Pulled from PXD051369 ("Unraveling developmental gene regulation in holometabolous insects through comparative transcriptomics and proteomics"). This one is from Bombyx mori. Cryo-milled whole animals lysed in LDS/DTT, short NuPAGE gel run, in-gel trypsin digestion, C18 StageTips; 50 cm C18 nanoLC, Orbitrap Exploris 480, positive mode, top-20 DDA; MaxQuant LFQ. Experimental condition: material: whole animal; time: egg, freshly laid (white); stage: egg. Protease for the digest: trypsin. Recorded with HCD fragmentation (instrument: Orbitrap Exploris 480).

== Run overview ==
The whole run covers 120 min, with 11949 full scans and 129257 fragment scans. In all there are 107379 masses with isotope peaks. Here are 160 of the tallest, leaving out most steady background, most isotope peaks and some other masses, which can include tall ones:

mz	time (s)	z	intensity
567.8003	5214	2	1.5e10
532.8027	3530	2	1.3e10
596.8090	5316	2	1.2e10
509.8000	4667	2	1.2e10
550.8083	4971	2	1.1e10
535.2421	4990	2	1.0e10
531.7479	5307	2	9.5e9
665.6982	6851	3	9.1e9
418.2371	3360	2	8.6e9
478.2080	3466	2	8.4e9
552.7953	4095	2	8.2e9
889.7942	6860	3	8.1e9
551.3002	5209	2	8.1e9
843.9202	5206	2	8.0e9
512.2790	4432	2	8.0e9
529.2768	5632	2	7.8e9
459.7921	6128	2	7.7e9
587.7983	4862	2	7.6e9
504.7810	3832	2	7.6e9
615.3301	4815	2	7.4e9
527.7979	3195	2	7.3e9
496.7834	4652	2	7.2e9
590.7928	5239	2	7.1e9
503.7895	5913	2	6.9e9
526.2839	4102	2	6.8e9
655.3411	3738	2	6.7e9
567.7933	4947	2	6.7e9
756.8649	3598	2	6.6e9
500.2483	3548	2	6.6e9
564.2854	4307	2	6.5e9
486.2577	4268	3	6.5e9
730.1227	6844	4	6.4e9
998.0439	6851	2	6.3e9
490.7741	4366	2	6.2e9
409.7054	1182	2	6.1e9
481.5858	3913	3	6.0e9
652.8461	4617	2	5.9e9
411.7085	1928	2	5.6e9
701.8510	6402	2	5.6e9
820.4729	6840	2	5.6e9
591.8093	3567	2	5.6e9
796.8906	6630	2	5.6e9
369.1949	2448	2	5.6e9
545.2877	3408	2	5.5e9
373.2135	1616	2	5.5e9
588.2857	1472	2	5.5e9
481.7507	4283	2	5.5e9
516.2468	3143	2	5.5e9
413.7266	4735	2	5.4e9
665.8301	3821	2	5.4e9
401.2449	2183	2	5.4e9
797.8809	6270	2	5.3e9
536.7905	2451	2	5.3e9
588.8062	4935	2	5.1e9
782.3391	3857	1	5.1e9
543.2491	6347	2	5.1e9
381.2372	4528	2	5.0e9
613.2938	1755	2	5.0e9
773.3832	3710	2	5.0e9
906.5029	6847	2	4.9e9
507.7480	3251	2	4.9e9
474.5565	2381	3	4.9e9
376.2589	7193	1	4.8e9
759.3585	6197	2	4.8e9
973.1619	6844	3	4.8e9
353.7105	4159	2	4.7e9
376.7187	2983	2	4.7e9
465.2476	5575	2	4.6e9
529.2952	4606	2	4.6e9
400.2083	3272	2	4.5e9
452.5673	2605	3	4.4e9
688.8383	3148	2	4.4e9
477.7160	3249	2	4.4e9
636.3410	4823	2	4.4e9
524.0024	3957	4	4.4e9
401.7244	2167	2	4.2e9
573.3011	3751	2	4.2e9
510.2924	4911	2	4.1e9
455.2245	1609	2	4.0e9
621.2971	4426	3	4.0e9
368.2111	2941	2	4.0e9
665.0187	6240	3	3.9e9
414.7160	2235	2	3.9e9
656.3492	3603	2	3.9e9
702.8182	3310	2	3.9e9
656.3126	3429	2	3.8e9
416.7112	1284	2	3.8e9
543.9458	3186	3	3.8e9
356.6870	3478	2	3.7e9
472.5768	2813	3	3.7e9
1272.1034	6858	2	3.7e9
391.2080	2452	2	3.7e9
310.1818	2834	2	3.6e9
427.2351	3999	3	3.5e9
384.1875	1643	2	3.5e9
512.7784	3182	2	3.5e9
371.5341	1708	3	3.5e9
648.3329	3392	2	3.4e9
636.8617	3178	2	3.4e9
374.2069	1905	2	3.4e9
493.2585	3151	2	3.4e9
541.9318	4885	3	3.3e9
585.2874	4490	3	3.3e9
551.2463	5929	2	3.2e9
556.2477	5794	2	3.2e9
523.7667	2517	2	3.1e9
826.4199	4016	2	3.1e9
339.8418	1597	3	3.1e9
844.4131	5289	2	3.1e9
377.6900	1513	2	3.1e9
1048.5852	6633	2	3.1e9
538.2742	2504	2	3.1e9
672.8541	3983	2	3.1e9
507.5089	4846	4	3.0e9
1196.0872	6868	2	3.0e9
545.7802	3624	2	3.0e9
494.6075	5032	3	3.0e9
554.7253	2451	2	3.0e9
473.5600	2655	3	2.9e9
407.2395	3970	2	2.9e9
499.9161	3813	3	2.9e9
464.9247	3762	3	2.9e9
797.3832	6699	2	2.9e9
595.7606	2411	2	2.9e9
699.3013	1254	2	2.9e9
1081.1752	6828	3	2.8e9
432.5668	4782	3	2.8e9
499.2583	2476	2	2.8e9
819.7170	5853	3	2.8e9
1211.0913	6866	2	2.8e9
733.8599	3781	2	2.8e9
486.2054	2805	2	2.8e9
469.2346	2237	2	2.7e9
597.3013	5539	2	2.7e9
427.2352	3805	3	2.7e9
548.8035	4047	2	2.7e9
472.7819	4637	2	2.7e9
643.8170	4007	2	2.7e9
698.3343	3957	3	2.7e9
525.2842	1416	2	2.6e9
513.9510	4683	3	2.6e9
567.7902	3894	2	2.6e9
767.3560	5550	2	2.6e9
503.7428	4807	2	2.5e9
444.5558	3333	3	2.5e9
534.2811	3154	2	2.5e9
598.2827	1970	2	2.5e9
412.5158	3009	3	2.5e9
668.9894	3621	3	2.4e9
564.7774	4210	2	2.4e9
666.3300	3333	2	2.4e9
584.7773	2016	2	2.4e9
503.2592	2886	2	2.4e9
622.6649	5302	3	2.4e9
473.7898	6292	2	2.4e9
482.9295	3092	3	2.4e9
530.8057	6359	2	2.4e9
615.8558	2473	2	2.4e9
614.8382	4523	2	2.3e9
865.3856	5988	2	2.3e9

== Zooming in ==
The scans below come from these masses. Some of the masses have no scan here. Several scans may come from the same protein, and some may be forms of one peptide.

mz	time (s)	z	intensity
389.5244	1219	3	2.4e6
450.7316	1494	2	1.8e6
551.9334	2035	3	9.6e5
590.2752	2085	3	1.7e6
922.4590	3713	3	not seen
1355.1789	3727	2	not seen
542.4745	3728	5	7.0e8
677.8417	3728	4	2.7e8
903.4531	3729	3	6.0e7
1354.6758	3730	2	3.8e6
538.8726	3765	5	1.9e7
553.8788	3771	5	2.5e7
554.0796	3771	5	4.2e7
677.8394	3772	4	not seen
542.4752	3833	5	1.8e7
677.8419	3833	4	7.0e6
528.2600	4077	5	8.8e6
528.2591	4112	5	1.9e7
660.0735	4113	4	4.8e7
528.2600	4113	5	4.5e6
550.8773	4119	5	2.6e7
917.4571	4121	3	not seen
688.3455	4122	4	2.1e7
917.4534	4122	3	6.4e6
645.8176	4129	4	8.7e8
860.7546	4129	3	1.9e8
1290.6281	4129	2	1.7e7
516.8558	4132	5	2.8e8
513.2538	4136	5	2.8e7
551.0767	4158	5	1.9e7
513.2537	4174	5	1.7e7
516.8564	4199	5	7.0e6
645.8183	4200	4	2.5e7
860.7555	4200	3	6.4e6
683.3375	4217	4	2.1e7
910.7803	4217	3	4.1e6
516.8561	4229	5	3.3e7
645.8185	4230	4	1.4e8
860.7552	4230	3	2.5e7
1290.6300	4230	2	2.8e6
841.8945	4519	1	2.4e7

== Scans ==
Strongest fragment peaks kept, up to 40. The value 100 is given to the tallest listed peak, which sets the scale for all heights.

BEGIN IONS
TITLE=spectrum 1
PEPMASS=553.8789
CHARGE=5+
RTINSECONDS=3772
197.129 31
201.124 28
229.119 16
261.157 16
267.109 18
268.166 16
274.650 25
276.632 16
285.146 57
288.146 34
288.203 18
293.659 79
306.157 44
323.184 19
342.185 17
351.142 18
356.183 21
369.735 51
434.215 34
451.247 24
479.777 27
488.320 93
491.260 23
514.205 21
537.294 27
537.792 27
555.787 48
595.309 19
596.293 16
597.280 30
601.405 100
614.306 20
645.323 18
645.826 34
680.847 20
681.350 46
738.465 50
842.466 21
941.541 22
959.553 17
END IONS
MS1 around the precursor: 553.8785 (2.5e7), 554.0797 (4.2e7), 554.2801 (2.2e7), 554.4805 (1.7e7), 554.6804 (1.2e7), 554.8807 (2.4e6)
Match: [Carbamidomethyl]-KHQYPVEEHTVATDDGYHLTVLR
Estimated confidence: toss-up, 40%
Not ruled out: K[Carbamidomethyl]HQYPVEEHTVATDDGYHLTVLR (long shot, 20%); KH[Carbamidomethyl]QYPVEEHTVATDDGYHLTVLR (long shot, 15%)
Positional isomers that this scan does not fully resolve.
Source protein: Egg-specific protein (693022, Q17219), if the peptide is right
What each peak is, assuming the first:
197.129 → int. PV
201.124 → int. TV
229.119 → int. VE
267.109 → int. EH
288.203 → y2
306.157 → b2-NH3
323.184 → b2
356.183 → b5^2
369.735 → y6^2
434.215 → b3-NH3
451.247 → b3
479.777 → y8^2
488.320 → y4
537.294 → y9^2
537.792 → y9^2 iso1
596.293 → b4-H2O
597.280 → b4-NH3
601.405 → y5
614.306 → b4
645.323 → y11^2
680.847 → y12^2
738.465 → y6

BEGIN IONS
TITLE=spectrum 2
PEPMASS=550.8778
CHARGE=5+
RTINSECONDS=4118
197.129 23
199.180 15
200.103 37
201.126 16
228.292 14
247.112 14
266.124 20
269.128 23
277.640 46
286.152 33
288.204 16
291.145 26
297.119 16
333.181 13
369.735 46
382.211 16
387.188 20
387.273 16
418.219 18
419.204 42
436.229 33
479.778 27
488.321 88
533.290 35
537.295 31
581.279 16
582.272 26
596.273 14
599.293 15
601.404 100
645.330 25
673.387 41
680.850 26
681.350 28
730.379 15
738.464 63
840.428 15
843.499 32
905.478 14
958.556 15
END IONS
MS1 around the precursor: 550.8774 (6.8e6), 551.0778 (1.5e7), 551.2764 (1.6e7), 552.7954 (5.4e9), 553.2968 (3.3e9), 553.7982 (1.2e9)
Match: [Acetyl]-KHQYPVEEHTVATDDGYHLTVLR
Estimated confidence: very likely, 90%
Source protein: Egg-specific protein (693022, Q17219)
What each peak is:
197.129 → int. PV
201.126 → int. TV
266.124 → int. HQ
288.204 → y2
291.145 → b2-NH3
369.735 → y6^2
387.188 → int. VATD
387.273 → y3
418.219 → b3-H2O
419.204 → b3-NH3
436.229 → b3
479.778 → y8^2
488.321 → y4
537.295 → y9^2
581.279 → b4-H2O
582.272 → b4-NH3
599.293 → b4
601.404 → y5
645.330 → y11^2
680.850 → y12^2
681.350 → y12^2 iso1
730.379 → y13^2
738.464 → y6
840.428 → y15-H2O^2
958.556 → y8

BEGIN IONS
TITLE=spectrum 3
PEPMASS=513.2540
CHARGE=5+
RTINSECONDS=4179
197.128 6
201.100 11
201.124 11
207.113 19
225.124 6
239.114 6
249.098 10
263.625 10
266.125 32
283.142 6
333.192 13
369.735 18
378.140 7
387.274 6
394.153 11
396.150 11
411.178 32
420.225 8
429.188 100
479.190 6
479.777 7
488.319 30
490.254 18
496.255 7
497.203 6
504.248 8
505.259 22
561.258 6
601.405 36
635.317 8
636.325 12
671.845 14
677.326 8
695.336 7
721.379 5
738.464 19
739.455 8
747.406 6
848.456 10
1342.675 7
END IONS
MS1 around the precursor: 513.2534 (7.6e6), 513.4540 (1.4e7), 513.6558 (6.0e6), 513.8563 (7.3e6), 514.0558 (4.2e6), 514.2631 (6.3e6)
Match: HQYPVEEHTVATD[Dehydrated]DGYHLTVLR
Estimated confidence: long shot, 35%
Not ruled out: HQYPVEEHTVATDD[Dehydrated]GYHLTVLR (long shot, 30%); HQYPVEEHTVAT[Dehydrated]DDGYHLTVLR (long shot, 25%)
Positional isomers that this scan does not fully resolve.
Source protein: Egg-specific protein (693022, Q17219)
What each peak is, assuming the first:
197.128 → int. PV
201.124 → int. TV
239.114 → int. HT
249.098 → b2-NH3
263.625 → b4^2
266.125 → b2
369.735 → y6^2
378.140 → int. EEH-H2O
387.274 → y3
396.150 → int. EEH
411.178 → b3-H2O
429.188 → b3
479.777 → y8^2
488.319 → y4
497.203 → int. EEHT
561.258 → b9^2
601.405 → y5
636.325 → y11^2
671.845 → y12^2
721.379 → y13^2
738.464 → y6
1342.675 → y12

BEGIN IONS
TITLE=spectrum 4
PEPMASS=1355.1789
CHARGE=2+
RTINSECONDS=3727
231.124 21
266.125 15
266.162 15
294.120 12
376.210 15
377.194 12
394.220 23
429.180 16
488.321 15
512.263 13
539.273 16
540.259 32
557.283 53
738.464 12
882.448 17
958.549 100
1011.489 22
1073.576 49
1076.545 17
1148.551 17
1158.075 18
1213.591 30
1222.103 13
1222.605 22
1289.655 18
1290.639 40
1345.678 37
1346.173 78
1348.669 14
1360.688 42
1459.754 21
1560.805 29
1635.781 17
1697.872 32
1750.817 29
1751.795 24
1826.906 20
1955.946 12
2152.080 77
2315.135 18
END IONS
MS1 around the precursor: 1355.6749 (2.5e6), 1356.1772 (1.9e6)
Match: KHQYPVEEHTVATDDGYHLTVLR picked at isotope +1
Estimated confidence: near certain, 99%
Source protein: Egg-specific protein (693022, Q17219)
What each peak is:
266.125 → int. HQ
266.162 → b2
376.210 → b3-H2O
377.194 → b3-NH3
394.220 → b3
488.321 → y4
539.273 → b4-H2O
540.259 → b4-NH3
557.283 → b4
738.464 → y6
882.448 → b7
958.549 → y8
1011.489 → b8
1073.576 → y9
1076.545 → y19^2
1148.551 → b9
1158.075 → y20^2
1213.591 → y21-NH3^2
1222.103 → y21^2
1222.605 → y21^2 iso1
1289.655 → y11
1290.639 → y22^2
1345.678 → precursor-H2O^2
1346.173 → precursor-NH3^2
1348.669 → b11
1360.688 → y12
1459.754 → y13
1560.805 → y14
1635.781 → b14
1697.872 → y15
1750.817 → b15
1826.906 → y16
1955.946 → y17
2152.080 → y19
2315.135 → y20

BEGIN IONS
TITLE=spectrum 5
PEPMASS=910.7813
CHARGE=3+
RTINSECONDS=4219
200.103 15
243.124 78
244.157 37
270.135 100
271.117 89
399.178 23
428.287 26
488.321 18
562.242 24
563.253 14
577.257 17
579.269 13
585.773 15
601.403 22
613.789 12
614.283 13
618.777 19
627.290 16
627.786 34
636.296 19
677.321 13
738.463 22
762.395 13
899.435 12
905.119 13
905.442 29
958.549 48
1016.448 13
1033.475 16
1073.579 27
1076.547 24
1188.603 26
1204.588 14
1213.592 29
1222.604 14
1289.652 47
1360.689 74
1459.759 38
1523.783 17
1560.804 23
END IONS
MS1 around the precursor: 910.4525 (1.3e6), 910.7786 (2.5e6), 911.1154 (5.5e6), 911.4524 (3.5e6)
Match: not identified

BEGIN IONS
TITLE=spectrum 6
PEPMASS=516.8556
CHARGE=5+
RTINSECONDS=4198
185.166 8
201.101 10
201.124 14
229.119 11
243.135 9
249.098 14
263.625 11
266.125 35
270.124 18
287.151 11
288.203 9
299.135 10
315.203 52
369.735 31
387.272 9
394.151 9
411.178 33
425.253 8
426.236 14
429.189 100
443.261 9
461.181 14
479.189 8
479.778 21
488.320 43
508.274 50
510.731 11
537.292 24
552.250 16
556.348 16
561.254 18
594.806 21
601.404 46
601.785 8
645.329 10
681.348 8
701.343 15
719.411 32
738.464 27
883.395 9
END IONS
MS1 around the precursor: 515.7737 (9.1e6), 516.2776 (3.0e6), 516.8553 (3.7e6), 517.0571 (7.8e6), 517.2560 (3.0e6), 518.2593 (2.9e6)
Relative to scan 2, the neutral mass is about 170.11 Da lighter. The peaks in common include that scan's y3, y4, y5, y6, y6^2, y8^2, y9^2 and y11^2. Moved by the same mass: scan 2's b3 to 266.125 (b2 here), b4 to 429.189 (b3 here).
Match: HQYPVEEHTVATDDGYHLTVLR
Estimated confidence: near certain, 99%
Source protein: Egg-specific protein (693022, Q17219)
What each peak is:
201.124 → int. TV
229.119 → int. VE
249.098 → b2-NH3
263.625 → b4^2
266.125 → b2
288.203 → y2
369.735 → y6^2
387.272 → y3
411.178 → b3-H2O
429.189 → b3
479.778 → y8^2
488.320 → y4
510.731 → b8^2
537.292 → y9^2
552.250 → b9-H2O^2
561.254 → b9^2
594.806 → y10^2
601.404 → y5
601.785 → b10-H2O^2
645.329 → y11^2
738.464 → y6
883.395 → b7

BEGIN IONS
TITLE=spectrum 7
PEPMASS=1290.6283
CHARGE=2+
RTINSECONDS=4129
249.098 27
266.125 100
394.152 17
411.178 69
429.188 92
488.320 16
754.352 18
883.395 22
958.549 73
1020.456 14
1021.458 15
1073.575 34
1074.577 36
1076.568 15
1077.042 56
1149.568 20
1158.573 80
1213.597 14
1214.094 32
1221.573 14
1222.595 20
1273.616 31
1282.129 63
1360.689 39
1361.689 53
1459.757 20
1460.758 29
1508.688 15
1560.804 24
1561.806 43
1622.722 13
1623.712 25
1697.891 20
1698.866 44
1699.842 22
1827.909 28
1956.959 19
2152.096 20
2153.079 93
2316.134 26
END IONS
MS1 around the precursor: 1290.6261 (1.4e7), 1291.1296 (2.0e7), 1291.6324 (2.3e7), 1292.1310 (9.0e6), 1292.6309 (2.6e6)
Same neutral mass as scan 6, at another charge. Recurring here: that scan's b2, b3, b7 and y4.
Match: HQYPVEEHTVATDDGYHLTVLR
Estimated confidence: very likely, 90%
Source protein: Egg-specific protein (693022, Q17219)
What each peak is:
249.098 → b2-NH3
266.125 → b2
411.178 → b3-H2O
429.188 → b3
488.320 → y4
754.352 → b6
883.395 → b7
958.549 → y8
1020.456 → b8
1021.458 → b8 iso1
1073.575 → y9
1074.577 → y9 iso1
1149.568 → y20-NH3^2
1213.597 → y21-NH3^2
1214.094 → y21-NH3^2 iso1
1360.689 → y12
1361.689 → y12 iso1
1459.757 → y13
1460.758 → y13 iso1
1560.804 → y14
1561.806 → y14 iso1
1622.722 → b14
1623.712 → b14 iso1

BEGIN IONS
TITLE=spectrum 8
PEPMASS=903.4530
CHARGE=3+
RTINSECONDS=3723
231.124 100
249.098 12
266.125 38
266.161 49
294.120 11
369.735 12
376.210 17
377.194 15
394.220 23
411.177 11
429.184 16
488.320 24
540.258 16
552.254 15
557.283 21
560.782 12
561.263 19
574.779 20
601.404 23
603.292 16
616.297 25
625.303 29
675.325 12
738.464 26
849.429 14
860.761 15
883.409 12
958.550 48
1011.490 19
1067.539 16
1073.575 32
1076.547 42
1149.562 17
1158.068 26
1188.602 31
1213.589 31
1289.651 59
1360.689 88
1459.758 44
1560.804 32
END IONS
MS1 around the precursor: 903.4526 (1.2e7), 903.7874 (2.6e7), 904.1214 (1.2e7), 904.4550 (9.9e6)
Against scan 2, the neutral mass is about 42.02 Da lighter. Shared peaks include that scan's y4, y5, y6, y6^2 and y8. Moved by the same mass: that scan's b3 to 394.220, b4 to 557.283.
Match: KHQYPVEEHTVATDDGYHLTVLR
Estimated confidence: near certain, 98%
Source protein: Egg-specific protein (693022, Q17219)
What each peak is:
266.125 → int. HQ
266.161 → b2
369.735 → y6^2
376.210 → b3-H2O
377.194 → b3-NH3
394.220 → b3
488.320 → y4
540.258 → b4-NH3
557.283 → b4
574.779 → b9^2
601.404 → y5
616.297 → b10-H2O^2
625.303 → b10^2
738.464 → y6
849.429 → y15^2
860.761 → y22^3
958.550 → y8
1011.490 → b8
1067.539 → y19-H2O^2
1073.575 → y9
1076.547 → y19^2
1149.562 → y20-NH3^2
1158.068 → y20^2
1188.602 → y10
1213.589 → y21-NH3^2
1289.651 → y11
1360.689 → y12
1459.758 → y13
1560.804 → y14

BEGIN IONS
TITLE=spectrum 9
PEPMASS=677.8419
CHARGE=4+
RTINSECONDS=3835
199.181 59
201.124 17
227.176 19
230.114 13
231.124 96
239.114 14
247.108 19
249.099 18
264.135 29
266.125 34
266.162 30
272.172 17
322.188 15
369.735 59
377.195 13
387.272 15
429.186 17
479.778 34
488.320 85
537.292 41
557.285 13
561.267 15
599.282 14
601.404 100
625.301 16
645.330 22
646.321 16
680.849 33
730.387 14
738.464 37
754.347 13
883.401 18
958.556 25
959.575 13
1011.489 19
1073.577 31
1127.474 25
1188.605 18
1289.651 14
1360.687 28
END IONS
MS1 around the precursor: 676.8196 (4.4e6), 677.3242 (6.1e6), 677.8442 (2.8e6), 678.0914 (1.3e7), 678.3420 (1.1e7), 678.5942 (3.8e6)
Same neutral mass as scan 8, at another charge, but 2 min later. Shared peaks include that scan's y5, y6, y6^2, y8, y9, y10, y11 and y12.
Match: KHQYPVEEHTVATDDGYHLTVLR
Estimated confidence: near certain, 99%
Source protein: Egg-specific protein (693022, Q17219)
What each peak is:
201.124 → int. TV
239.114 → int. HT
266.125 → int. HQ
266.162 → b2
369.735 → y6^2
377.195 → b3-NH3
387.272 → y3
429.186 → int. HQY
479.778 → y8^2
488.320 → y4
537.292 → y9^2
557.285 → b4
601.404 → y5
625.301 → b10^2
645.330 → y11^2
680.849 → y12^2
730.387 → y13^2
738.464 → y6
958.556 → y8
1011.489 → b8
1073.577 → y9
1188.605 → y10
1289.651 → y11
1360.687 → y12

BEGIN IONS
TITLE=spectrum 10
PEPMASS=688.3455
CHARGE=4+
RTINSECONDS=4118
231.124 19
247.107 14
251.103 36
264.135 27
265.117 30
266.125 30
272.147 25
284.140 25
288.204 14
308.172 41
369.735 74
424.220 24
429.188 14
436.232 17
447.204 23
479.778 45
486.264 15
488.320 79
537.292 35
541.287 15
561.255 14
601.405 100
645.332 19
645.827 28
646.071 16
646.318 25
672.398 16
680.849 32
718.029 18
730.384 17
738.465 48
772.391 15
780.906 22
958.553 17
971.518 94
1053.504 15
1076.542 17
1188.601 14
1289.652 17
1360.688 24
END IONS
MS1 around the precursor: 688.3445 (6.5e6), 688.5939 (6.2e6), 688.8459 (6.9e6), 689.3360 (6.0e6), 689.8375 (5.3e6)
The same neutral mass as scan 2, in a different charge state and at about the same time. Recurring here: that scan's y6, y6^2, y8, y8^2, y9^2, y11^2, y12^2 and y13^2.
Match: [Acetyl]-KHQYPVEEHTVATDDGYHLTVLR
Estimated confidence: likely, 80%
Not ruled out: K[Acetyl]HQYPVEEHTVATDDGYHLTVLR (long shot, 10%)
Positional isomers that this scan does not fully resolve.
Source protein: Egg-specific protein (693022, Q17219)
What each peak is, assuming the first:
266.125 → int. HQ
288.204 → y2
308.172 → b2
369.735 → y6^2
429.188 → int. HQY
436.232 → b3
479.778 → y8^2
488.320 → y4
537.292 → y9^2
601.405 → y5
645.332 → y11^2
680.849 → y12^2
718.029 → y19^3
730.384 → y13^2
738.465 → y6
772.391 → y20^3
780.906 → y14^2
958.553 → y8
1053.504 → b8
1076.542 → y19^2
1188.601 → y10
1289.652 → y11
1360.688 → y12

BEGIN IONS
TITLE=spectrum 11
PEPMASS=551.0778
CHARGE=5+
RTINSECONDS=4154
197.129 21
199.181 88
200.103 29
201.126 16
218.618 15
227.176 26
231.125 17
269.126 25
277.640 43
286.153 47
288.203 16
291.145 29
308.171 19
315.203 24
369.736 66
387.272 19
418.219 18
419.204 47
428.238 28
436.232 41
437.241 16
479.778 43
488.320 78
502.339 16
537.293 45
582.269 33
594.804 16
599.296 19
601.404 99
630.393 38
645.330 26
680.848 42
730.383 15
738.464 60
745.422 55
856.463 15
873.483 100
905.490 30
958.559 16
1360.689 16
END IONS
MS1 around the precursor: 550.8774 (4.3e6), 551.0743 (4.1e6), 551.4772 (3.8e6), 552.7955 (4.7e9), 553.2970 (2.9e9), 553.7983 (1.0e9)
Against scan 9, this peptide measures about 43.01 Da heavier. Shared peaks include scan 9's y6, y6^2, y8^2, y9^2, y11^2, y12, y12^2 and y13^2.
Match: [Carbamyl]-KHQYPVEEHTVATDDGYHLTVLR
Estimated confidence: likely, 65%
Source protein: Egg-specific protein (693022, Q17219), if the peptide is right
What each peak is:
197.129 → int. PV
201.126 → int. TV
288.203 → y2
369.736 → y6^2
387.272 → y3
479.778 → y8^2
488.320 → y4
537.293 → y9^2
594.804 → y10^2
601.404 → y5
645.330 → y11^2
680.848 → y12^2
730.383 → y13^2
738.464 → y6
1360.689 → y12

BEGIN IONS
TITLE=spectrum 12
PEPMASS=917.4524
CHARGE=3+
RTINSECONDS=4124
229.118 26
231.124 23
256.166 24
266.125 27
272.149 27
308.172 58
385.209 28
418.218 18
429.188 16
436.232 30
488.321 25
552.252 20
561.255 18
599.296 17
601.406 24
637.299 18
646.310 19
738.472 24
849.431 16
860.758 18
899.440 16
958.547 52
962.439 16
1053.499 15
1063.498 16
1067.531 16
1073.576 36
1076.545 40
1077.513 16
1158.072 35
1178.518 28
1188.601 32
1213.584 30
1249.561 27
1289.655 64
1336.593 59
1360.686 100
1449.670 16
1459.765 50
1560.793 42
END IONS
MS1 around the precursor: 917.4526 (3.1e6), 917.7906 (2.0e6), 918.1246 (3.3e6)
Same neutral mass as scan 2, at another charge and at about the same time. A modification may sit on another residue here, which would move the fragments between the two sites. The peaks in common include that scan's b3, b4, y4, y5, y6 and y8.
Match: K[Acetyl]HQYPVEEHTVATDDGYHLTVLR
Estimated confidence: toss-up, 60%
Not ruled out: [Acetyl]-KHQYPVEEHTVATDDGYHLTVLR (long shot, 30%)
Positional isomers that this scan does not fully resolve.
Source protein: Egg-specific protein (693022, Q17219)
What each peak is, assuming the first:
229.118 → int. VE
266.125 → int. HQ
308.172 → b2
418.218 → b3-H2O
429.188 → int. HQY
436.232 → b3
488.321 → y4
599.296 → b4
601.406 → y5
637.299 → b10-H2O^2
646.310 → b10^2
738.472 → y6
849.431 → y15^2
860.758 → y22^3
958.547 → y8
1053.499 → b8
1067.531 → y19-H2O^2
1073.576 → y9
1076.545 → y19^2
1158.072 → y20^2
1188.601 → y10
1213.584 → y21-NH3^2
1289.655 → y11
1360.686 → y12
1459.765 → y13
1560.793 → y14

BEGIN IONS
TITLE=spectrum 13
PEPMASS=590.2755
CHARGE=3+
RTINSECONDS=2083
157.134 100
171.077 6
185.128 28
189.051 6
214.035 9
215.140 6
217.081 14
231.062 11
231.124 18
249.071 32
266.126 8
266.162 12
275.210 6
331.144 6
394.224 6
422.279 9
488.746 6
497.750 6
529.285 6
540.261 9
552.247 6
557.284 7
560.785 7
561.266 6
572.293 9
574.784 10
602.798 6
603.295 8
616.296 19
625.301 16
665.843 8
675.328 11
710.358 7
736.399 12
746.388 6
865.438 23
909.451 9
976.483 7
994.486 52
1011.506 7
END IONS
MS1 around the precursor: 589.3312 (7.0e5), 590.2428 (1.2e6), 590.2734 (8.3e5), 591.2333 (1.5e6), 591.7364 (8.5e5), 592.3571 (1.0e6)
Relative to scan 8, the neutral mass is about 939.53 Da lighter. Shared peaks include scan 8's b2, b3, b4, b8, b9^2 and b10^2. Shifted by that mass: scan 8's y10 to 249.071 (y2 here).
Match: KHQYPVEEHTVATDD
Estimated confidence: near certain, 99%
Source protein: Egg-specific protein (693022, Q17219)
What each peak is:
231.062 → y2-H2O
249.071 → y2
266.162 → b2
394.224 → b3
540.261 → b4-NH3
557.284 → b4
574.784 → b9^2
616.296 → b10-H2O^2
625.301 → b10^2
665.843 → b11-H2O^2
710.358 → b12^2
1011.506 → b8

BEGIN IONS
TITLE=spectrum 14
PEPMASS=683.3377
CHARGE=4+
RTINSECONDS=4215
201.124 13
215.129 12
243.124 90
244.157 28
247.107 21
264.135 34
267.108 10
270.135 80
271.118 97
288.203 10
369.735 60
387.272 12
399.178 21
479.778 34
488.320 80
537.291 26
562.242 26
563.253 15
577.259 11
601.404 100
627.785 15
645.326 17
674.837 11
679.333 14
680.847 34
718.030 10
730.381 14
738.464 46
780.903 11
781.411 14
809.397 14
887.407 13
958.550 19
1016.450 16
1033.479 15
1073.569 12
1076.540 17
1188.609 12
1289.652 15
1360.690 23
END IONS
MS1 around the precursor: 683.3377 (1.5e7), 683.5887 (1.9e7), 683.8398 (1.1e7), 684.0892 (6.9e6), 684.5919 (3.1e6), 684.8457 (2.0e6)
Match: no confident match

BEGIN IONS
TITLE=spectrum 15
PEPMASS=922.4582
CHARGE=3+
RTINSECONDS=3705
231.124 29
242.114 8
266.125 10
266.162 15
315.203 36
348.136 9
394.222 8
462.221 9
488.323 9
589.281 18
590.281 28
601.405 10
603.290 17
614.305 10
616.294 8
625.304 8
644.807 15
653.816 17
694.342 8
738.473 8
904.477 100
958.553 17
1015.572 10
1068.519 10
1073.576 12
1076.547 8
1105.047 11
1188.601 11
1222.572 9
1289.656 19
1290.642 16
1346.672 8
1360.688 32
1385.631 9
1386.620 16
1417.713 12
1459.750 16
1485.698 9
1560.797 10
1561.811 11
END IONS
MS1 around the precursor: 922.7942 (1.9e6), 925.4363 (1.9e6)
Match: K[Carbamidomethyl]HQYPVEEHTVATDDGYHLTVLR
Estimated confidence: long shot, 20%
Not ruled out: KHQYPVEEH[Carbamidomethyl]TVATDDGYHLTVLR (long shot, 5%); KHQYPVE[Carbamidomethyl]EHTVATDDGYHLTVLR (long shot, 5%); KHQYPVEE[Carbamidomethyl]HTVATDDGYHLTVLR (long shot, 5%)
Positional isomers that this scan does not fully resolve.
Source protein: Egg-specific protein (693022, Q17219), if the peptide is right
What each peak is, assuming the first:
488.323 → y4
601.405 → y5
603.290 → b9^2
614.305 → b4
644.807 → b10-H2O^2
653.816 → b10^2
694.342 → b5-NH3
738.473 → y6
958.553 → y8
1068.519 → b8
1073.576 → y9
1076.547 → y19^2
1188.601 → y10
1289.656 → y11
1290.642 → y22^2
1360.688 → y12
1459.750 → y13
1560.797 → y14
1561.811 → y14 iso1

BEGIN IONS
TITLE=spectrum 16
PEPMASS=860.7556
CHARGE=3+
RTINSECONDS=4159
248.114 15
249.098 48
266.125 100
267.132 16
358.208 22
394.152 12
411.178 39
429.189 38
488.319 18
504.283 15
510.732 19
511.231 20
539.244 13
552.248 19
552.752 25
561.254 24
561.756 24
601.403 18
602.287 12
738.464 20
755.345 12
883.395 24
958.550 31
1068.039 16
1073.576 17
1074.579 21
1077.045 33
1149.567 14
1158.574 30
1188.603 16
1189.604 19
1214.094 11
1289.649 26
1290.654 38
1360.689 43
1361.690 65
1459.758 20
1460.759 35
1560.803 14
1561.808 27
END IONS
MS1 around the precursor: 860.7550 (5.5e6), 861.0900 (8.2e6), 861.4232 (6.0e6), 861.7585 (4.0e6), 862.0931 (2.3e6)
The same neutral mass as scan 7, at another charge. Shared peaks include that scan's b3, b7, y4, y8, y9, y12, y13 and y14.
Match: HQYPVEEHTVATDDGYHLTVLR
Estimated confidence: near certain, 99%
Source protein: Egg-specific protein (693022, Q17219)
What each peak is:
248.114 → b2-H2O
249.098 → b2-NH3
266.125 → b2
411.178 → b3-H2O
429.189 → b3
488.319 → y4
510.732 → b8^2
511.231 → b8^2 iso1
552.248 → b9-H2O^2
552.752 → b9-H2O^2 iso1
561.254 → b9^2
561.756 → b9^2 iso1
601.403 → y5
738.464 → y6
883.395 → b7
958.550 → y8
1073.576 → y9
1074.579 → y9 iso1
1149.567 → y20-NH3^2
1188.603 → y10
1189.604 → y10 iso1
1289.649 → y11
1290.654 → y11 iso1
1360.689 → y12
1361.690 → y12 iso1
1459.758 → y13
1560.803 → y14
1561.808 → y14 iso1

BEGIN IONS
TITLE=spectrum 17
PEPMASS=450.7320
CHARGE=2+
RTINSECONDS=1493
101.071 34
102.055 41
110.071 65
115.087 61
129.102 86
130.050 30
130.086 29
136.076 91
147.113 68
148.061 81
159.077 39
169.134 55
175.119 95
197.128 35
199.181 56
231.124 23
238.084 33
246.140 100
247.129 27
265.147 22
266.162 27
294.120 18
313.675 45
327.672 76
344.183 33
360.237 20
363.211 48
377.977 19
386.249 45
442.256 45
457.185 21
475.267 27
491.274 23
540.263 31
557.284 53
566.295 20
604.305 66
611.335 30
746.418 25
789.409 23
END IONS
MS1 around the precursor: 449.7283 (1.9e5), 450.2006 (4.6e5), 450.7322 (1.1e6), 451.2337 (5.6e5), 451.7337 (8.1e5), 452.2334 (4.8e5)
Match: KHQYPVE
Estimated confidence: very likely, 95%
Source protein: Egg-specific protein (693022, Q17219)
What each peak is:
101.071 → imm(Q)
102.055 → imm(E)
110.071 → imm(H)
130.050 → y1-H2O
136.076 → imm(Y)
148.061 → y1
247.129 → y2
266.162 → b2
327.672 → b5^2
344.183 → y3
540.263 → b4-NH3
557.284 → b4

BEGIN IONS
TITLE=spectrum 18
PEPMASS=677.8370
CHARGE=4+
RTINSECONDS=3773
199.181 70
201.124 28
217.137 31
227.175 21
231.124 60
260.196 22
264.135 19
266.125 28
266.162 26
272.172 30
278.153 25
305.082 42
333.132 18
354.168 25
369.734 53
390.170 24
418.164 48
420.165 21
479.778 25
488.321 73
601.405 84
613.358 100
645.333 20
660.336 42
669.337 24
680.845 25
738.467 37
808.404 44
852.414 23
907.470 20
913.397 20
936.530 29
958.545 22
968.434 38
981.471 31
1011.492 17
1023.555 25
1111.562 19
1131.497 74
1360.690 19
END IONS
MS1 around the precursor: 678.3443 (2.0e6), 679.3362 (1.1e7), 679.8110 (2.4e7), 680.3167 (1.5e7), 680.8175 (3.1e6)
Same neutral mass as scan 8, at another charge. Recurring here: scan 8's b2, b8, y4, y5, y6, y6^2, y8 and y12.
Match: KHQYPVEEHTVATDDGYHLTVLR
Estimated confidence: very likely, 90%
Source protein: Egg-specific protein (693022, Q17219)
What each peak is:
266.162 → b2
369.734 → y6^2
479.778 → y8^2
488.321 → y4
601.405 → y5
645.333 → y11^2
680.845 → y12^2
738.467 → y6
958.545 → y8
1011.492 → b8
1360.690 → y12

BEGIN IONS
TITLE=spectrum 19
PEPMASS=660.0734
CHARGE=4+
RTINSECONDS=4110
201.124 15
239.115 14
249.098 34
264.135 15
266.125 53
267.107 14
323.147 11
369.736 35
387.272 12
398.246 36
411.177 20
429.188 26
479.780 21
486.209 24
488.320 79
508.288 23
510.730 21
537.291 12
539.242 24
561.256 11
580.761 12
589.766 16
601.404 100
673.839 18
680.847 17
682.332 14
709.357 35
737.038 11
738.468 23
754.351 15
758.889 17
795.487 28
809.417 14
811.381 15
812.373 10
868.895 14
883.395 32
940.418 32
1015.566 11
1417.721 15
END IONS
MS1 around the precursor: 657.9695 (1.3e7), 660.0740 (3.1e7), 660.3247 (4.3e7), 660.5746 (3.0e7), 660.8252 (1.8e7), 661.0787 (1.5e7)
Relative to scan 16, the neutral mass is about 57.02 Da heavier. Shared peaks include scan 16's b2, b3, b7, b8^2, b9^2, y4 and y5. Moved by the same mass: scan 16's y6 to 795.487, y8 to 1015.566, y12 to 1417.721.
Match: HQYPVEEHTVATDDGYH[Carbamidomethyl]LTVLR
Estimated confidence: likely, 70%
Source protein: Egg-specific protein (693022, Q17219), if the peptide is right
What each peak is:
201.124 → int. TV
239.115 → int. HT
249.098 → b2-NH3
266.125 → b2
387.272 → y3
398.246 → y6^2
411.177 → b3-H2O
429.188 → b3
479.780 → y7^2
488.320 → y4
508.288 → y8^2
510.730 → b8^2
561.256 → b9^2
601.404 → y5
673.839 → y11^2
709.357 → y12^2
737.038 → y19^3
754.351 → b6
758.889 → y13^2
795.487 → y6
809.417 → y14^2
883.395 → b7
1015.566 → y8
1417.721 → y12

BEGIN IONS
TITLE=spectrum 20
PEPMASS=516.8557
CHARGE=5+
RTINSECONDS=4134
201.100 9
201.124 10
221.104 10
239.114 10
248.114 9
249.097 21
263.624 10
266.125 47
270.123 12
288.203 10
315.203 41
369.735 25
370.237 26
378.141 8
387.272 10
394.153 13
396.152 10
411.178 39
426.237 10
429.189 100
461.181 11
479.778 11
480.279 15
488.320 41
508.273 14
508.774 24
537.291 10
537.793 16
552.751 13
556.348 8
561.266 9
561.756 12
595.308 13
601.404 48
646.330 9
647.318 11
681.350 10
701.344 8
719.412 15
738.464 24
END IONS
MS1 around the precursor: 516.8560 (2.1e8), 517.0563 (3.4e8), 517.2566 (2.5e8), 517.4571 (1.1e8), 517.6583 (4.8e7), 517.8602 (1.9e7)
Same neutral mass as scan 7, in a different charge state and at about the same time. Recurring here: that scan's b2, b3 and y4.
Match: HQYPVEEHTVATDDGYHLTVLR
Estimated confidence: very likely, 90%
Source protein: Egg-specific protein (693022, Q17219)
What each peak is:
201.124 → int. TV
221.104 → int. HT-H2O
239.114 → int. HT
248.114 → b2-H2O
249.097 → b2-NH3
263.624 → b4^2
266.125 → b2
288.203 → y2
369.735 → y6^2
378.141 → int. EEH-H2O
387.272 → y3
396.152 → int. EEH
411.178 → b3-H2O
429.189 → b3
479.778 → y8^2
488.320 → y4
537.291 → y9^2
601.404 → y5
738.464 → y6

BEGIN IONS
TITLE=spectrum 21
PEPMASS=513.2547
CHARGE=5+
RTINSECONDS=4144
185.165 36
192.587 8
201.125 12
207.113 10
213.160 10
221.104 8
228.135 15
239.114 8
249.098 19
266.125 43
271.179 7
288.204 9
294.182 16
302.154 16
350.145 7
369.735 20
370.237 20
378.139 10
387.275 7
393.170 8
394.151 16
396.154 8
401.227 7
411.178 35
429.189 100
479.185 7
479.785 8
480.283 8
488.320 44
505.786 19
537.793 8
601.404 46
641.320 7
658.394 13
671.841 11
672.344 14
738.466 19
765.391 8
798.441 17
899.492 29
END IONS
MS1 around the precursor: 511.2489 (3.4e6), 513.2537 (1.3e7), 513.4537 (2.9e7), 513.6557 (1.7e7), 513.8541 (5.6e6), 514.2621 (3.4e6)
Match: HQYPVEEHTVATD[Dehydrated]DGYHLTVLR
Estimated confidence: long shot, 15%
Not ruled out: HQYPVEEHTVATDD[Dehydrated]GYHLTVLR (long shot, 10%); HQYPVEEHTVAT[Dehydrated]DDGYHLTVLR (long shot, 10%)
Positional isomers that this scan does not fully resolve.
Source protein: Egg-specific protein (693022, Q17219), if the peptide is right
What each peak is, assuming the first:
185.165 → int. VL-CO
201.125 → int. TV
213.160 → int. VL
221.104 → int. HT-H2O
239.114 → int. HT
249.098 → b2-NH3
266.125 → b2
271.179 → y2-NH3
288.204 → y2
369.735 → y6^2
378.139 → int. EEH-H2O
387.275 → y3
396.154 → int. EEH
411.178 → b3-H2O
429.189 → b3
488.320 → y4
601.404 → y5
641.320 → precursor^4
671.841 → y12^2
672.344 → y12^2 iso1
738.466 → y6

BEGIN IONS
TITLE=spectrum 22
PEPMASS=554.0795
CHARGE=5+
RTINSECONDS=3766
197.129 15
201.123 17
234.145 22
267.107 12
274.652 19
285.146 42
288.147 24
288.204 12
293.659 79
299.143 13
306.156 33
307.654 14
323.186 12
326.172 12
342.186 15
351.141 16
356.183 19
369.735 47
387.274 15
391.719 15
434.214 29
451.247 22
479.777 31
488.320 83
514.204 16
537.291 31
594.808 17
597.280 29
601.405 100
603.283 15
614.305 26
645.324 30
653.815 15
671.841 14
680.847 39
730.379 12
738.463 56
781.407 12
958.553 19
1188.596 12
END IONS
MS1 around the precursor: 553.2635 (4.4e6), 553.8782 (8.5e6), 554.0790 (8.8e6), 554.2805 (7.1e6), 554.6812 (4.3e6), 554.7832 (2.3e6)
Match: K[Carboxymethyl]HQYPVEEHTVATDDGYHLTVLR
Estimated confidence: long shot, 35%
Source protein: Egg-specific protein (693022, Q17219), if the peptide is right
What each peak is:
197.129 → int. PV
201.123 → int. TV
267.107 → int. EH
288.204 → y2
299.143 → b4-H2O^2
306.156 → b2-H2O
326.172 → int. PVE
369.735 → y6^2
387.274 → y3
434.214 → b3-H2O
479.777 → y8^2
488.320 → y4
537.291 → y9^2
594.808 → y10^2
597.280 → b4-H2O
601.405 → y5
645.324 → y11^2
671.841 → y12-H2O^2
680.847 → y12^2
730.379 → y13^2
738.463 → y6
958.553 → y8
1188.596 → y10

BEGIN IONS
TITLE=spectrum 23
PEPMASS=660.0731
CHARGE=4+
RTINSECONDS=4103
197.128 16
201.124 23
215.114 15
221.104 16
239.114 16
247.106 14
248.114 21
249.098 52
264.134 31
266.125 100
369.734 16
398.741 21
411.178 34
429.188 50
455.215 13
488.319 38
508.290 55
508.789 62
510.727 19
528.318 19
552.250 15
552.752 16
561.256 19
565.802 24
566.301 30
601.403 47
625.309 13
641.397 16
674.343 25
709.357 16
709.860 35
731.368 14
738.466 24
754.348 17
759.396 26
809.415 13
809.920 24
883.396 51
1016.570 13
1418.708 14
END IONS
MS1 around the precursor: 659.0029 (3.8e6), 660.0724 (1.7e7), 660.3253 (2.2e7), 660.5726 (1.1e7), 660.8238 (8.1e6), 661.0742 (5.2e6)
Match: unknown

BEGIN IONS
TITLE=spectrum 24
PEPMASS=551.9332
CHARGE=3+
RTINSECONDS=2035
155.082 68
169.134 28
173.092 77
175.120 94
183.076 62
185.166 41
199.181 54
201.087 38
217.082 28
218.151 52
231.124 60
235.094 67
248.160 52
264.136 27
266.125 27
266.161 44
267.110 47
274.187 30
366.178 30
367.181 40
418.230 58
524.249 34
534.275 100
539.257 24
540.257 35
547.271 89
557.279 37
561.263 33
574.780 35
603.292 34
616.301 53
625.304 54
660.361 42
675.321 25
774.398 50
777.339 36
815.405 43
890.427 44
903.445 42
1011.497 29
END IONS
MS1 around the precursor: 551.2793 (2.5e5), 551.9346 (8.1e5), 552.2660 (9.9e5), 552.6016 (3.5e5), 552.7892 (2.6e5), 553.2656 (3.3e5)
Relative to scan 13, the neutral mass is about 115.03 Da lighter. The peaks in common include scan 13's b2, b4, b8, b9^2 and b10^2.
Match: KHQYPVEEHTVATD
Estimated confidence: very likely, 85%
Source protein: Egg-specific protein (693022, Q17219)
What each peak is:
217.082 → y2-H2O
235.094 → y2
266.161 → b2
540.257 → b4-NH3
557.279 → b4
574.780 → b9^2
616.301 → b10-H2O^2
625.304 → b10^2
1011.497 → b8

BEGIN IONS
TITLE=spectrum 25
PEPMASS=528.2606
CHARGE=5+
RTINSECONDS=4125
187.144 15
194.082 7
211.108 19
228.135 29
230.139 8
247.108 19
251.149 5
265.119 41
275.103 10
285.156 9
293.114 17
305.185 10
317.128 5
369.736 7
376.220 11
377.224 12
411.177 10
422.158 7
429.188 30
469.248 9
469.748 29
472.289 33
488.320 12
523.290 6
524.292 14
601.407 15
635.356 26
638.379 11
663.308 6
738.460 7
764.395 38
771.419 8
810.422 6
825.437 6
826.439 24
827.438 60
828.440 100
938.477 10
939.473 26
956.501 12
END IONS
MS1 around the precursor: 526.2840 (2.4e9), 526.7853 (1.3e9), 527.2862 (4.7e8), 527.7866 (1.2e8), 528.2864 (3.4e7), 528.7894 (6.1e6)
Match: HQYPVEEH[Carbamidomethyl]TVATDDGYHLTVLR
Estimated confidence: long shot, 25%
Source protein: Egg-specific protein (693022, Q17219), if the peptide is right
What each peak is:
369.736 → y6^2
411.177 → b3-H2O
429.188 → b3
488.320 → y4
601.407 → y5
738.460 → y6

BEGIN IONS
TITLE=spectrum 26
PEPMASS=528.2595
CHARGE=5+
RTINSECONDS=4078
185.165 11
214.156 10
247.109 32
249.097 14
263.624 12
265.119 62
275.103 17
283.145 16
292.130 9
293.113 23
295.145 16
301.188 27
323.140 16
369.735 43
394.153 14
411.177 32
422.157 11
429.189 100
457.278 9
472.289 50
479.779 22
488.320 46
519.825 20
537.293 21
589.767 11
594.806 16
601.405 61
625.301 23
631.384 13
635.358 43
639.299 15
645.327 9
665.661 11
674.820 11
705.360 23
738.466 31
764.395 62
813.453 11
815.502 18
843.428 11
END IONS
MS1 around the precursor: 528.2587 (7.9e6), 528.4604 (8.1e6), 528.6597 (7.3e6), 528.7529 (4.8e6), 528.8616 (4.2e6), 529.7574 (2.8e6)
Against scan 16, the neutral mass is about 57.02 Da heavier. The peaks in common include that scan's b3, y4, y5 and y6. Shifted by that mass, divided by the ion's charge: scan 16's b9^2 to 589.767.
Match: HQYPVEEH[Carbamidomethyl]TVATDDGYHLTVLR
Estimated confidence: toss-up, 60%
Not ruled out: HQYPVEE[Carbamidomethyl]HTVATDDGYHLTVLR (long shot, 5%); HQYPVE[Carbamidomethyl]EHTVATDDGYHLTVLR (long shot, 5%)
Positional isomers that this scan does not fully resolve.
Source protein: Egg-specific protein (693022, Q17219), if the peptide is right
What each peak is, assuming the first:
249.097 → b2-NH3
263.624 → b4^2
292.130 → int. QY
369.735 → y6^2
411.177 → b3-H2O
429.189 → b3
479.779 → y8^2
488.320 → y4
537.293 → y9^2
589.767 → b9^2
594.806 → y10^2
601.405 → y5
639.299 → b10^2
645.327 → y11^2
674.820 → b11^2
738.466 → y6

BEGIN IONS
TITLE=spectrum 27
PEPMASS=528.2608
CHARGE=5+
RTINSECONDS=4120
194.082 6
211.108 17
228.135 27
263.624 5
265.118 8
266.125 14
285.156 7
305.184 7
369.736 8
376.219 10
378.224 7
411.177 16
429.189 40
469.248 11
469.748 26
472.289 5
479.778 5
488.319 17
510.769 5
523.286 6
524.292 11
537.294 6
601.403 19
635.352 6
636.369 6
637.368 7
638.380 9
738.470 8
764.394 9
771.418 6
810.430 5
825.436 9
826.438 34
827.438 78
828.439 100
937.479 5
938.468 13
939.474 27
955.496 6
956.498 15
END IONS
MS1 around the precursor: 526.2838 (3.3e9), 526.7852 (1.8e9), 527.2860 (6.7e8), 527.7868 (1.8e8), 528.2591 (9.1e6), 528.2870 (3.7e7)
Match: HQYPVEEH[Carbamidomethyl]TVATDDGYHLTVLR
Estimated confidence: long shot, 30%
Source protein: Egg-specific protein (693022, Q17219), if the peptide is right
What each peak is:
263.624 → b4^2
266.125 → b2
369.736 → y6^2
411.177 → b3-H2O
429.189 → b3
479.778 → y8^2
488.319 → y4
537.294 → y9^2
601.403 → y5
738.470 → y6

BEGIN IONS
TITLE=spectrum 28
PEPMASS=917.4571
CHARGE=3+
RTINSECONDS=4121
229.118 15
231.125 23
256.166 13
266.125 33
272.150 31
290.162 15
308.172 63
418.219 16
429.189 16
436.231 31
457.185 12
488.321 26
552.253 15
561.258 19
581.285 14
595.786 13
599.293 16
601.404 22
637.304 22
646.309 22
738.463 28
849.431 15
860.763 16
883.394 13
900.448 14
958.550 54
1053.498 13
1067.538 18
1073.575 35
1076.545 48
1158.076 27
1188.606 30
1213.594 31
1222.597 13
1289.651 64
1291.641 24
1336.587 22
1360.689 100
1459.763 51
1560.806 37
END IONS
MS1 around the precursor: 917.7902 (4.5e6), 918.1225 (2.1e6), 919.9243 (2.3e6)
The same neutral mass as scan 2, in a different charge state and at about the same time. Recurring here: scan 2's b3, b4, y4, y5, y6 and y8.
Match: [Acetyl]-KHQYPVEEHTVATDDGYHLTVLR
Estimated confidence: toss-up, 60%
Not ruled out: K[Acetyl]HQYPVEEHTVATDDGYHLTVLR (long shot, 30%)
Positional isomers that this scan does not fully resolve.
Source protein: Egg-specific protein (693022, Q17219)
What each peak is, assuming the first:
229.118 → int. VE
266.125 → int. HQ
290.162 → b2-H2O
308.172 → b2
418.219 → b3-H2O
429.189 → int. HQY
436.231 → b3
488.321 → y4
581.285 → b4-H2O
595.786 → b9^2
599.293 → b4
601.404 → y5
637.304 → b10-H2O^2
646.309 → b10^2
738.463 → y6
849.431 → y15^2
958.550 → y8
1053.498 → b8
1067.538 → y19-H2O^2
1073.575 → y9
1076.545 → y19^2
1158.076 → y20^2
1188.606 → y10
1213.594 → y21-NH3^2
1289.651 → y11
1360.689 → y12
1459.763 → y13
1560.806 → y14

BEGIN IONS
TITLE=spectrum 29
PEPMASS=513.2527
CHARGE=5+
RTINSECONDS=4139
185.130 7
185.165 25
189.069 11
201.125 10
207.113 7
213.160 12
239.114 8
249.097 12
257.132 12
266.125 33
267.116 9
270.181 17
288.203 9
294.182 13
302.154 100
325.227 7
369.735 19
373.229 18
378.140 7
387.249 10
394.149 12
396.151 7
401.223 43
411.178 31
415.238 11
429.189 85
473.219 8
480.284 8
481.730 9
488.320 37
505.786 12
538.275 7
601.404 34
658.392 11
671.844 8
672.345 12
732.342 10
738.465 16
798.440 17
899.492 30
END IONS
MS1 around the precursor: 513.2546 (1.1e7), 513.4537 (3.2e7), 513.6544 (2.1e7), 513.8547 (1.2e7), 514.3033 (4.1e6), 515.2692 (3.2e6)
Match: HQYPVEEHTVATD[Dehydrated]DGYHLTVLR
Estimated confidence: long shot, 15%
Not ruled out: HQYPVEEHTVATDD[Dehydrated]GYHLTVLR (long shot, 10%); HQYPVEEHTVAT[Dehydrated]DDGYHLTVLR (long shot, 10%)
Positional isomers that this scan does not fully resolve.
Source protein: Egg-specific protein (693022, Q17219), if the peptide is right
What each peak is, assuming the first:
249.097 → b2-NH3
266.125 → b2
288.203 → y2
369.735 → y6^2
378.140 → int. EEH-H2O
396.151 → int. EEH
411.178 → b3-H2O
429.189 → b3
488.320 → y4
601.404 → y5
671.844 → y12^2
672.345 → y12^2 iso1
738.465 → y6

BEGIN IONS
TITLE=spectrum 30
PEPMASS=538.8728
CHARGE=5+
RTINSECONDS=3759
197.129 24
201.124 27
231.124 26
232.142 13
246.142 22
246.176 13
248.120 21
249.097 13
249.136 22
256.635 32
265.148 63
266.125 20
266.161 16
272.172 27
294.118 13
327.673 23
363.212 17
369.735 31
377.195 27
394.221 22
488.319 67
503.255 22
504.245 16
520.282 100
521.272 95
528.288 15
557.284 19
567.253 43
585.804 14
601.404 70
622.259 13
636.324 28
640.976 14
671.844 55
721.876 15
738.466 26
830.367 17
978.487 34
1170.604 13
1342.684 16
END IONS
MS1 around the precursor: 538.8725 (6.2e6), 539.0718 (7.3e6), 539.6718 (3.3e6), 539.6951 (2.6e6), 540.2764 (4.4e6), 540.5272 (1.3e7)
Relative to scan 18, the neutral mass is about 17.99 Da lighter. Recurring here: scan 18's b2, y4, y5, y6 and y6^2. Shifted by that mass, divided by the ion's charge: that scan's y11^2 to 636.324, y12 to 1342.684, y12^2 to 671.844.
Match: KHQYPVEEHTVATDD[Dehydrated]GYHLTVLR
Estimated confidence: likely, 80%
Not ruled out: KHQYPVEEHTVATD[Dehydrated]DGYHLTVLR (long shot, 10%)
Positional isomers that this scan does not fully resolve.
Source protein: Egg-specific protein (693022, Q17219)
What each peak is, assuming the first:
249.136 → b2-NH3
266.161 → b2
327.673 → b5^2
369.735 → y6^2
377.195 → b3-NH3
394.221 → b3
488.319 → y4
528.288 → y9^2
557.284 → b4
585.804 → y10^2
601.404 → y5
636.324 → y11^2
671.844 → y12^2
738.466 → y6
1170.604 → y10
1342.684 → y12

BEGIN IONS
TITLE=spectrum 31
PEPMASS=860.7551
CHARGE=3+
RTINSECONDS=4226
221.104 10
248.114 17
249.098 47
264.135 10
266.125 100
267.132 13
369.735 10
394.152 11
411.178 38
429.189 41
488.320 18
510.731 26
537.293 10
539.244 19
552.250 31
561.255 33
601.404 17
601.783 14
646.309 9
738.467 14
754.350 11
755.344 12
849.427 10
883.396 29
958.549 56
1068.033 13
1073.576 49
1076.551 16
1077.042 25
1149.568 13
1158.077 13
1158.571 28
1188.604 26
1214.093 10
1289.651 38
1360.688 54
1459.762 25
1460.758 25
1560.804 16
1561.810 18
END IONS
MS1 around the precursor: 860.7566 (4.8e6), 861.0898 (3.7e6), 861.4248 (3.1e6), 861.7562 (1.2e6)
The same neutral mass as scan 20, at another charge, but 2 min later. Shared peaks include that scan's b2, b3, y4, y5, y6, y6^2 and y9^2.
Match: HQYPVEEHTVATDDGYHLTVLR
Estimated confidence: near certain, 99%
Source protein: Egg-specific protein (693022, Q17219)
What each peak is:
248.114 → b2-H2O
249.098 → b2-NH3
266.125 → b2
369.735 → y6^2
411.178 → b3-H2O
429.189 → b3
488.320 → y4
510.731 → b8^2
537.293 → y9^2
552.250 → b9-H2O^2
561.255 → b9^2
601.404 → y5
601.783 → b10-H2O^2
646.309 → b11^2
738.467 → y6
754.350 → b6
883.396 → b7
958.549 → y8
1068.033 → y19-NH3^2
1073.576 → y9
1149.568 → y20-NH3^2
1158.077 → y20^2
1158.571 → y20^2 iso1
1188.604 → y10
1289.651 → y11
1360.688 → y12
1459.762 → y13
1460.758 → y13 iso1
1560.804 → y14
1561.810 → y14 iso1

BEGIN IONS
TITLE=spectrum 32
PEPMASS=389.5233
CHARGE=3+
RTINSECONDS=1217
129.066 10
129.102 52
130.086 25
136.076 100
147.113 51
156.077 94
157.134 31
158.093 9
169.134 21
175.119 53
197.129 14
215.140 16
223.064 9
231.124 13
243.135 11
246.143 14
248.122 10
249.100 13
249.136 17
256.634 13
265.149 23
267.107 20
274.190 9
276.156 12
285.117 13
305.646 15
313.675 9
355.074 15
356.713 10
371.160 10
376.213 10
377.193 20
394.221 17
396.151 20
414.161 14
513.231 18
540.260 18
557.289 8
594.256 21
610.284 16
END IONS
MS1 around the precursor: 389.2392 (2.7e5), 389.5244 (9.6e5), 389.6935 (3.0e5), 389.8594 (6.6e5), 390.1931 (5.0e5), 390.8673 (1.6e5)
Against scan 17, this peptide measures about 266.10 Da heavier. Shared peaks include that scan's b4. Shifted by that mass: scan 17's y1 to 414.161 (y3 here), y2 to 513.231 (y4 here), y3 to 610.284 (y5 here).
Match: KHQYPVEEH
Estimated confidence: near certain, 99%
Source protein: Egg-specific protein (693022, Q17219)
What each peak is:
136.076 → imm(Y)
156.077 → y1
169.134 → int. PV-CO
197.129 → int. PV
249.136 → b2-NH3
267.107 → y2-H2O
285.117 → y2
305.646 → y5^2
376.213 → b3-H2O
377.193 → b3-NH3
394.221 → b3
396.151 → y3-H2O
414.161 → y3
513.231 → y4
540.260 → b4-NH3
557.289 → b4
610.284 → y5

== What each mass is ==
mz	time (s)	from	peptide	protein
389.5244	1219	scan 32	KHQYPVEEH	Egg-specific protein (Q17219)
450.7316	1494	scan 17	KHQYPVE	Egg-specific protein (Q17219)
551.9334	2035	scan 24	KHQYPVEEHTVATD	Egg-specific protein (Q17219)
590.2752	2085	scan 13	KHQYPVEEHTVATDD	Egg-specific protein (Q17219)
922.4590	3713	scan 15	K[Carbamidomethyl]HQYPVEEHTVATDDGYHLTVLR (only a guess)	Egg-specific protein (Q17219), if the peptide is right
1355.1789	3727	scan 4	KHQYPVEEHTVATDDGYHLTVLR picked at isotope +1	Egg-specific protein (Q17219)
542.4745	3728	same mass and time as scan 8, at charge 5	KHQYPVEEHTVATDDGYHLTVLR	Egg-specific protein (Q17219)
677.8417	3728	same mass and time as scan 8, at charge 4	KHQYPVEEHTVATDDGYHLTVLR	Egg-specific protein (Q17219)
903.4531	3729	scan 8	KHQYPVEEHTVATDDGYHLTVLR	Egg-specific protein (Q17219)
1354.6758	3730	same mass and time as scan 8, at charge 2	KHQYPVEEHTVATDDGYHLTVLR	Egg-specific protein (Q17219)
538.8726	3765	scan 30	KHQYPVEEHTVATDD[Dehydrated]GYHLTVLR (site uncertain)	Egg-specific protein (Q17219)
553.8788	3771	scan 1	[Carbamidomethyl]-KHQYPVEEHTVATDDGYHLTVLR (only a guess)	Egg-specific protein (Q17219), if the peptide is right
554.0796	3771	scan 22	K[Carboxymethyl]HQYPVEEHTVATDDGYHLTVLR (only a guess)	Egg-specific protein (Q17219), if the peptide is right
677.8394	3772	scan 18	KHQYPVEEHTVATDDGYHLTVLR	Egg-specific protein (Q17219)
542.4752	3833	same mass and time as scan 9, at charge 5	KHQYPVEEHTVATDDGYHLTVLR	Egg-specific protein (Q17219)
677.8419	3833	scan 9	KHQYPVEEHTVATDDGYHLTVLR	Egg-specific protein (Q17219)
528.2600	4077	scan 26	HQYPVEEH[Carbamidomethyl]TVATDDGYHLTVLR (uncertain)	Egg-specific protein (Q17219), if the peptide is right
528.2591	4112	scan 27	HQYPVEEH[Carbamidomethyl]TVATDDGYHLTVLR (only a guess)	Egg-specific protein (Q17219), if the peptide is right
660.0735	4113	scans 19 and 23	HQYPVEEHTVATDDGYH[Carbamidomethyl]LTVLR (uncertain)	Egg-specific protein (Q17219), if the peptide is right
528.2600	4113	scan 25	HQYPVEEH[Carbamidomethyl]TVATDDGYHLTVLR (only a guess)	Egg-specific protein (Q17219), if the peptide is right
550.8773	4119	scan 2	[Acetyl]-KHQYPVEEHTVATDDGYHLTVLR	Egg-specific protein (Q17219)
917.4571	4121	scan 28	[Acetyl]-KHQYPVEEHTVATDDGYHLTVLR (site uncertain)	Egg-specific protein (Q17219)
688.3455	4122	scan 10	[Acetyl]-KHQYPVEEHTVATDDGYHLTVLR (site uncertain)	Egg-specific protein (Q17219)
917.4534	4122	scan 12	K[Acetyl]HQYPVEEHTVATDDGYHLTVLR (site uncertain)	Egg-specific protein (Q17219)
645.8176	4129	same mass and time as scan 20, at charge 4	HQYPVEEHTVATDDGYHLTVLR	Egg-specific protein (Q17219)
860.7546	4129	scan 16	HQYPVEEHTVATDDGYHLTVLR	Egg-specific protein (Q17219)
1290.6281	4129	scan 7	HQYPVEEHTVATDDGYHLTVLR	Egg-specific protein (Q17219)
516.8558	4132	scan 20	HQYPVEEHTVATDDGYHLTVLR	Egg-specific protein (Q17219)
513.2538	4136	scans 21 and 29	HQYPVEEHTVATD[Dehydrated]DGYHLTVLR (only a guess)	Egg-specific protein (Q17219), if the peptide is right
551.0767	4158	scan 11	[Carbamyl]-KHQYPVEEHTVATDDGYHLTVLR (uncertain)	Egg-specific protein (Q17219), if the peptide is right
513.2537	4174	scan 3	HQYPVEEHTVATD[Dehydrated]DGYHLTVLR (site uncertain)	Egg-specific protein (Q17219)
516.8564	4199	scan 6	HQYPVEEHTVATDDGYHLTVLR	Egg-specific protein (Q17219)
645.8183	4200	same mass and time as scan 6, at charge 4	HQYPVEEHTVATDDGYHLTVLR	Egg-specific protein (Q17219)
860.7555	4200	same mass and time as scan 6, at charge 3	HQYPVEEHTVATDDGYHLTVLR	Egg-specific protein (Q17219)
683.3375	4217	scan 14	unknown	-
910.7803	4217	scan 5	unknown	-
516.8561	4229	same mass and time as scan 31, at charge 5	HQYPVEEHTVATDDGYHLTVLR	Egg-specific protein (Q17219)
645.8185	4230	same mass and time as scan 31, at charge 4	HQYPVEEHTVATDDGYHLTVLR	Egg-specific protein (Q17219)
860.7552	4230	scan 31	HQYPVEEHTVATDDGYHLTVLR	Egg-specific protein (Q17219)
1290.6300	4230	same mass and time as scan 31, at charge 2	HQYPVEEHTVATDDGYHLTVLR	Egg-specific protein (Q17219)
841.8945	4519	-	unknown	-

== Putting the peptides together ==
- Scans 2, 3, 4, 6, 7, 8, 9, 10, 12, 13, 16, 17, 18, 20, 24, 28, 30, 31 and 32: 6 peptides of Egg-specific protein (693022, Q17219). These scans cover residues 198-220 of its 559 residues. Scans 1, 11, 15, 19, 21, 22, 25, 26, 27 and 29 may belong here too.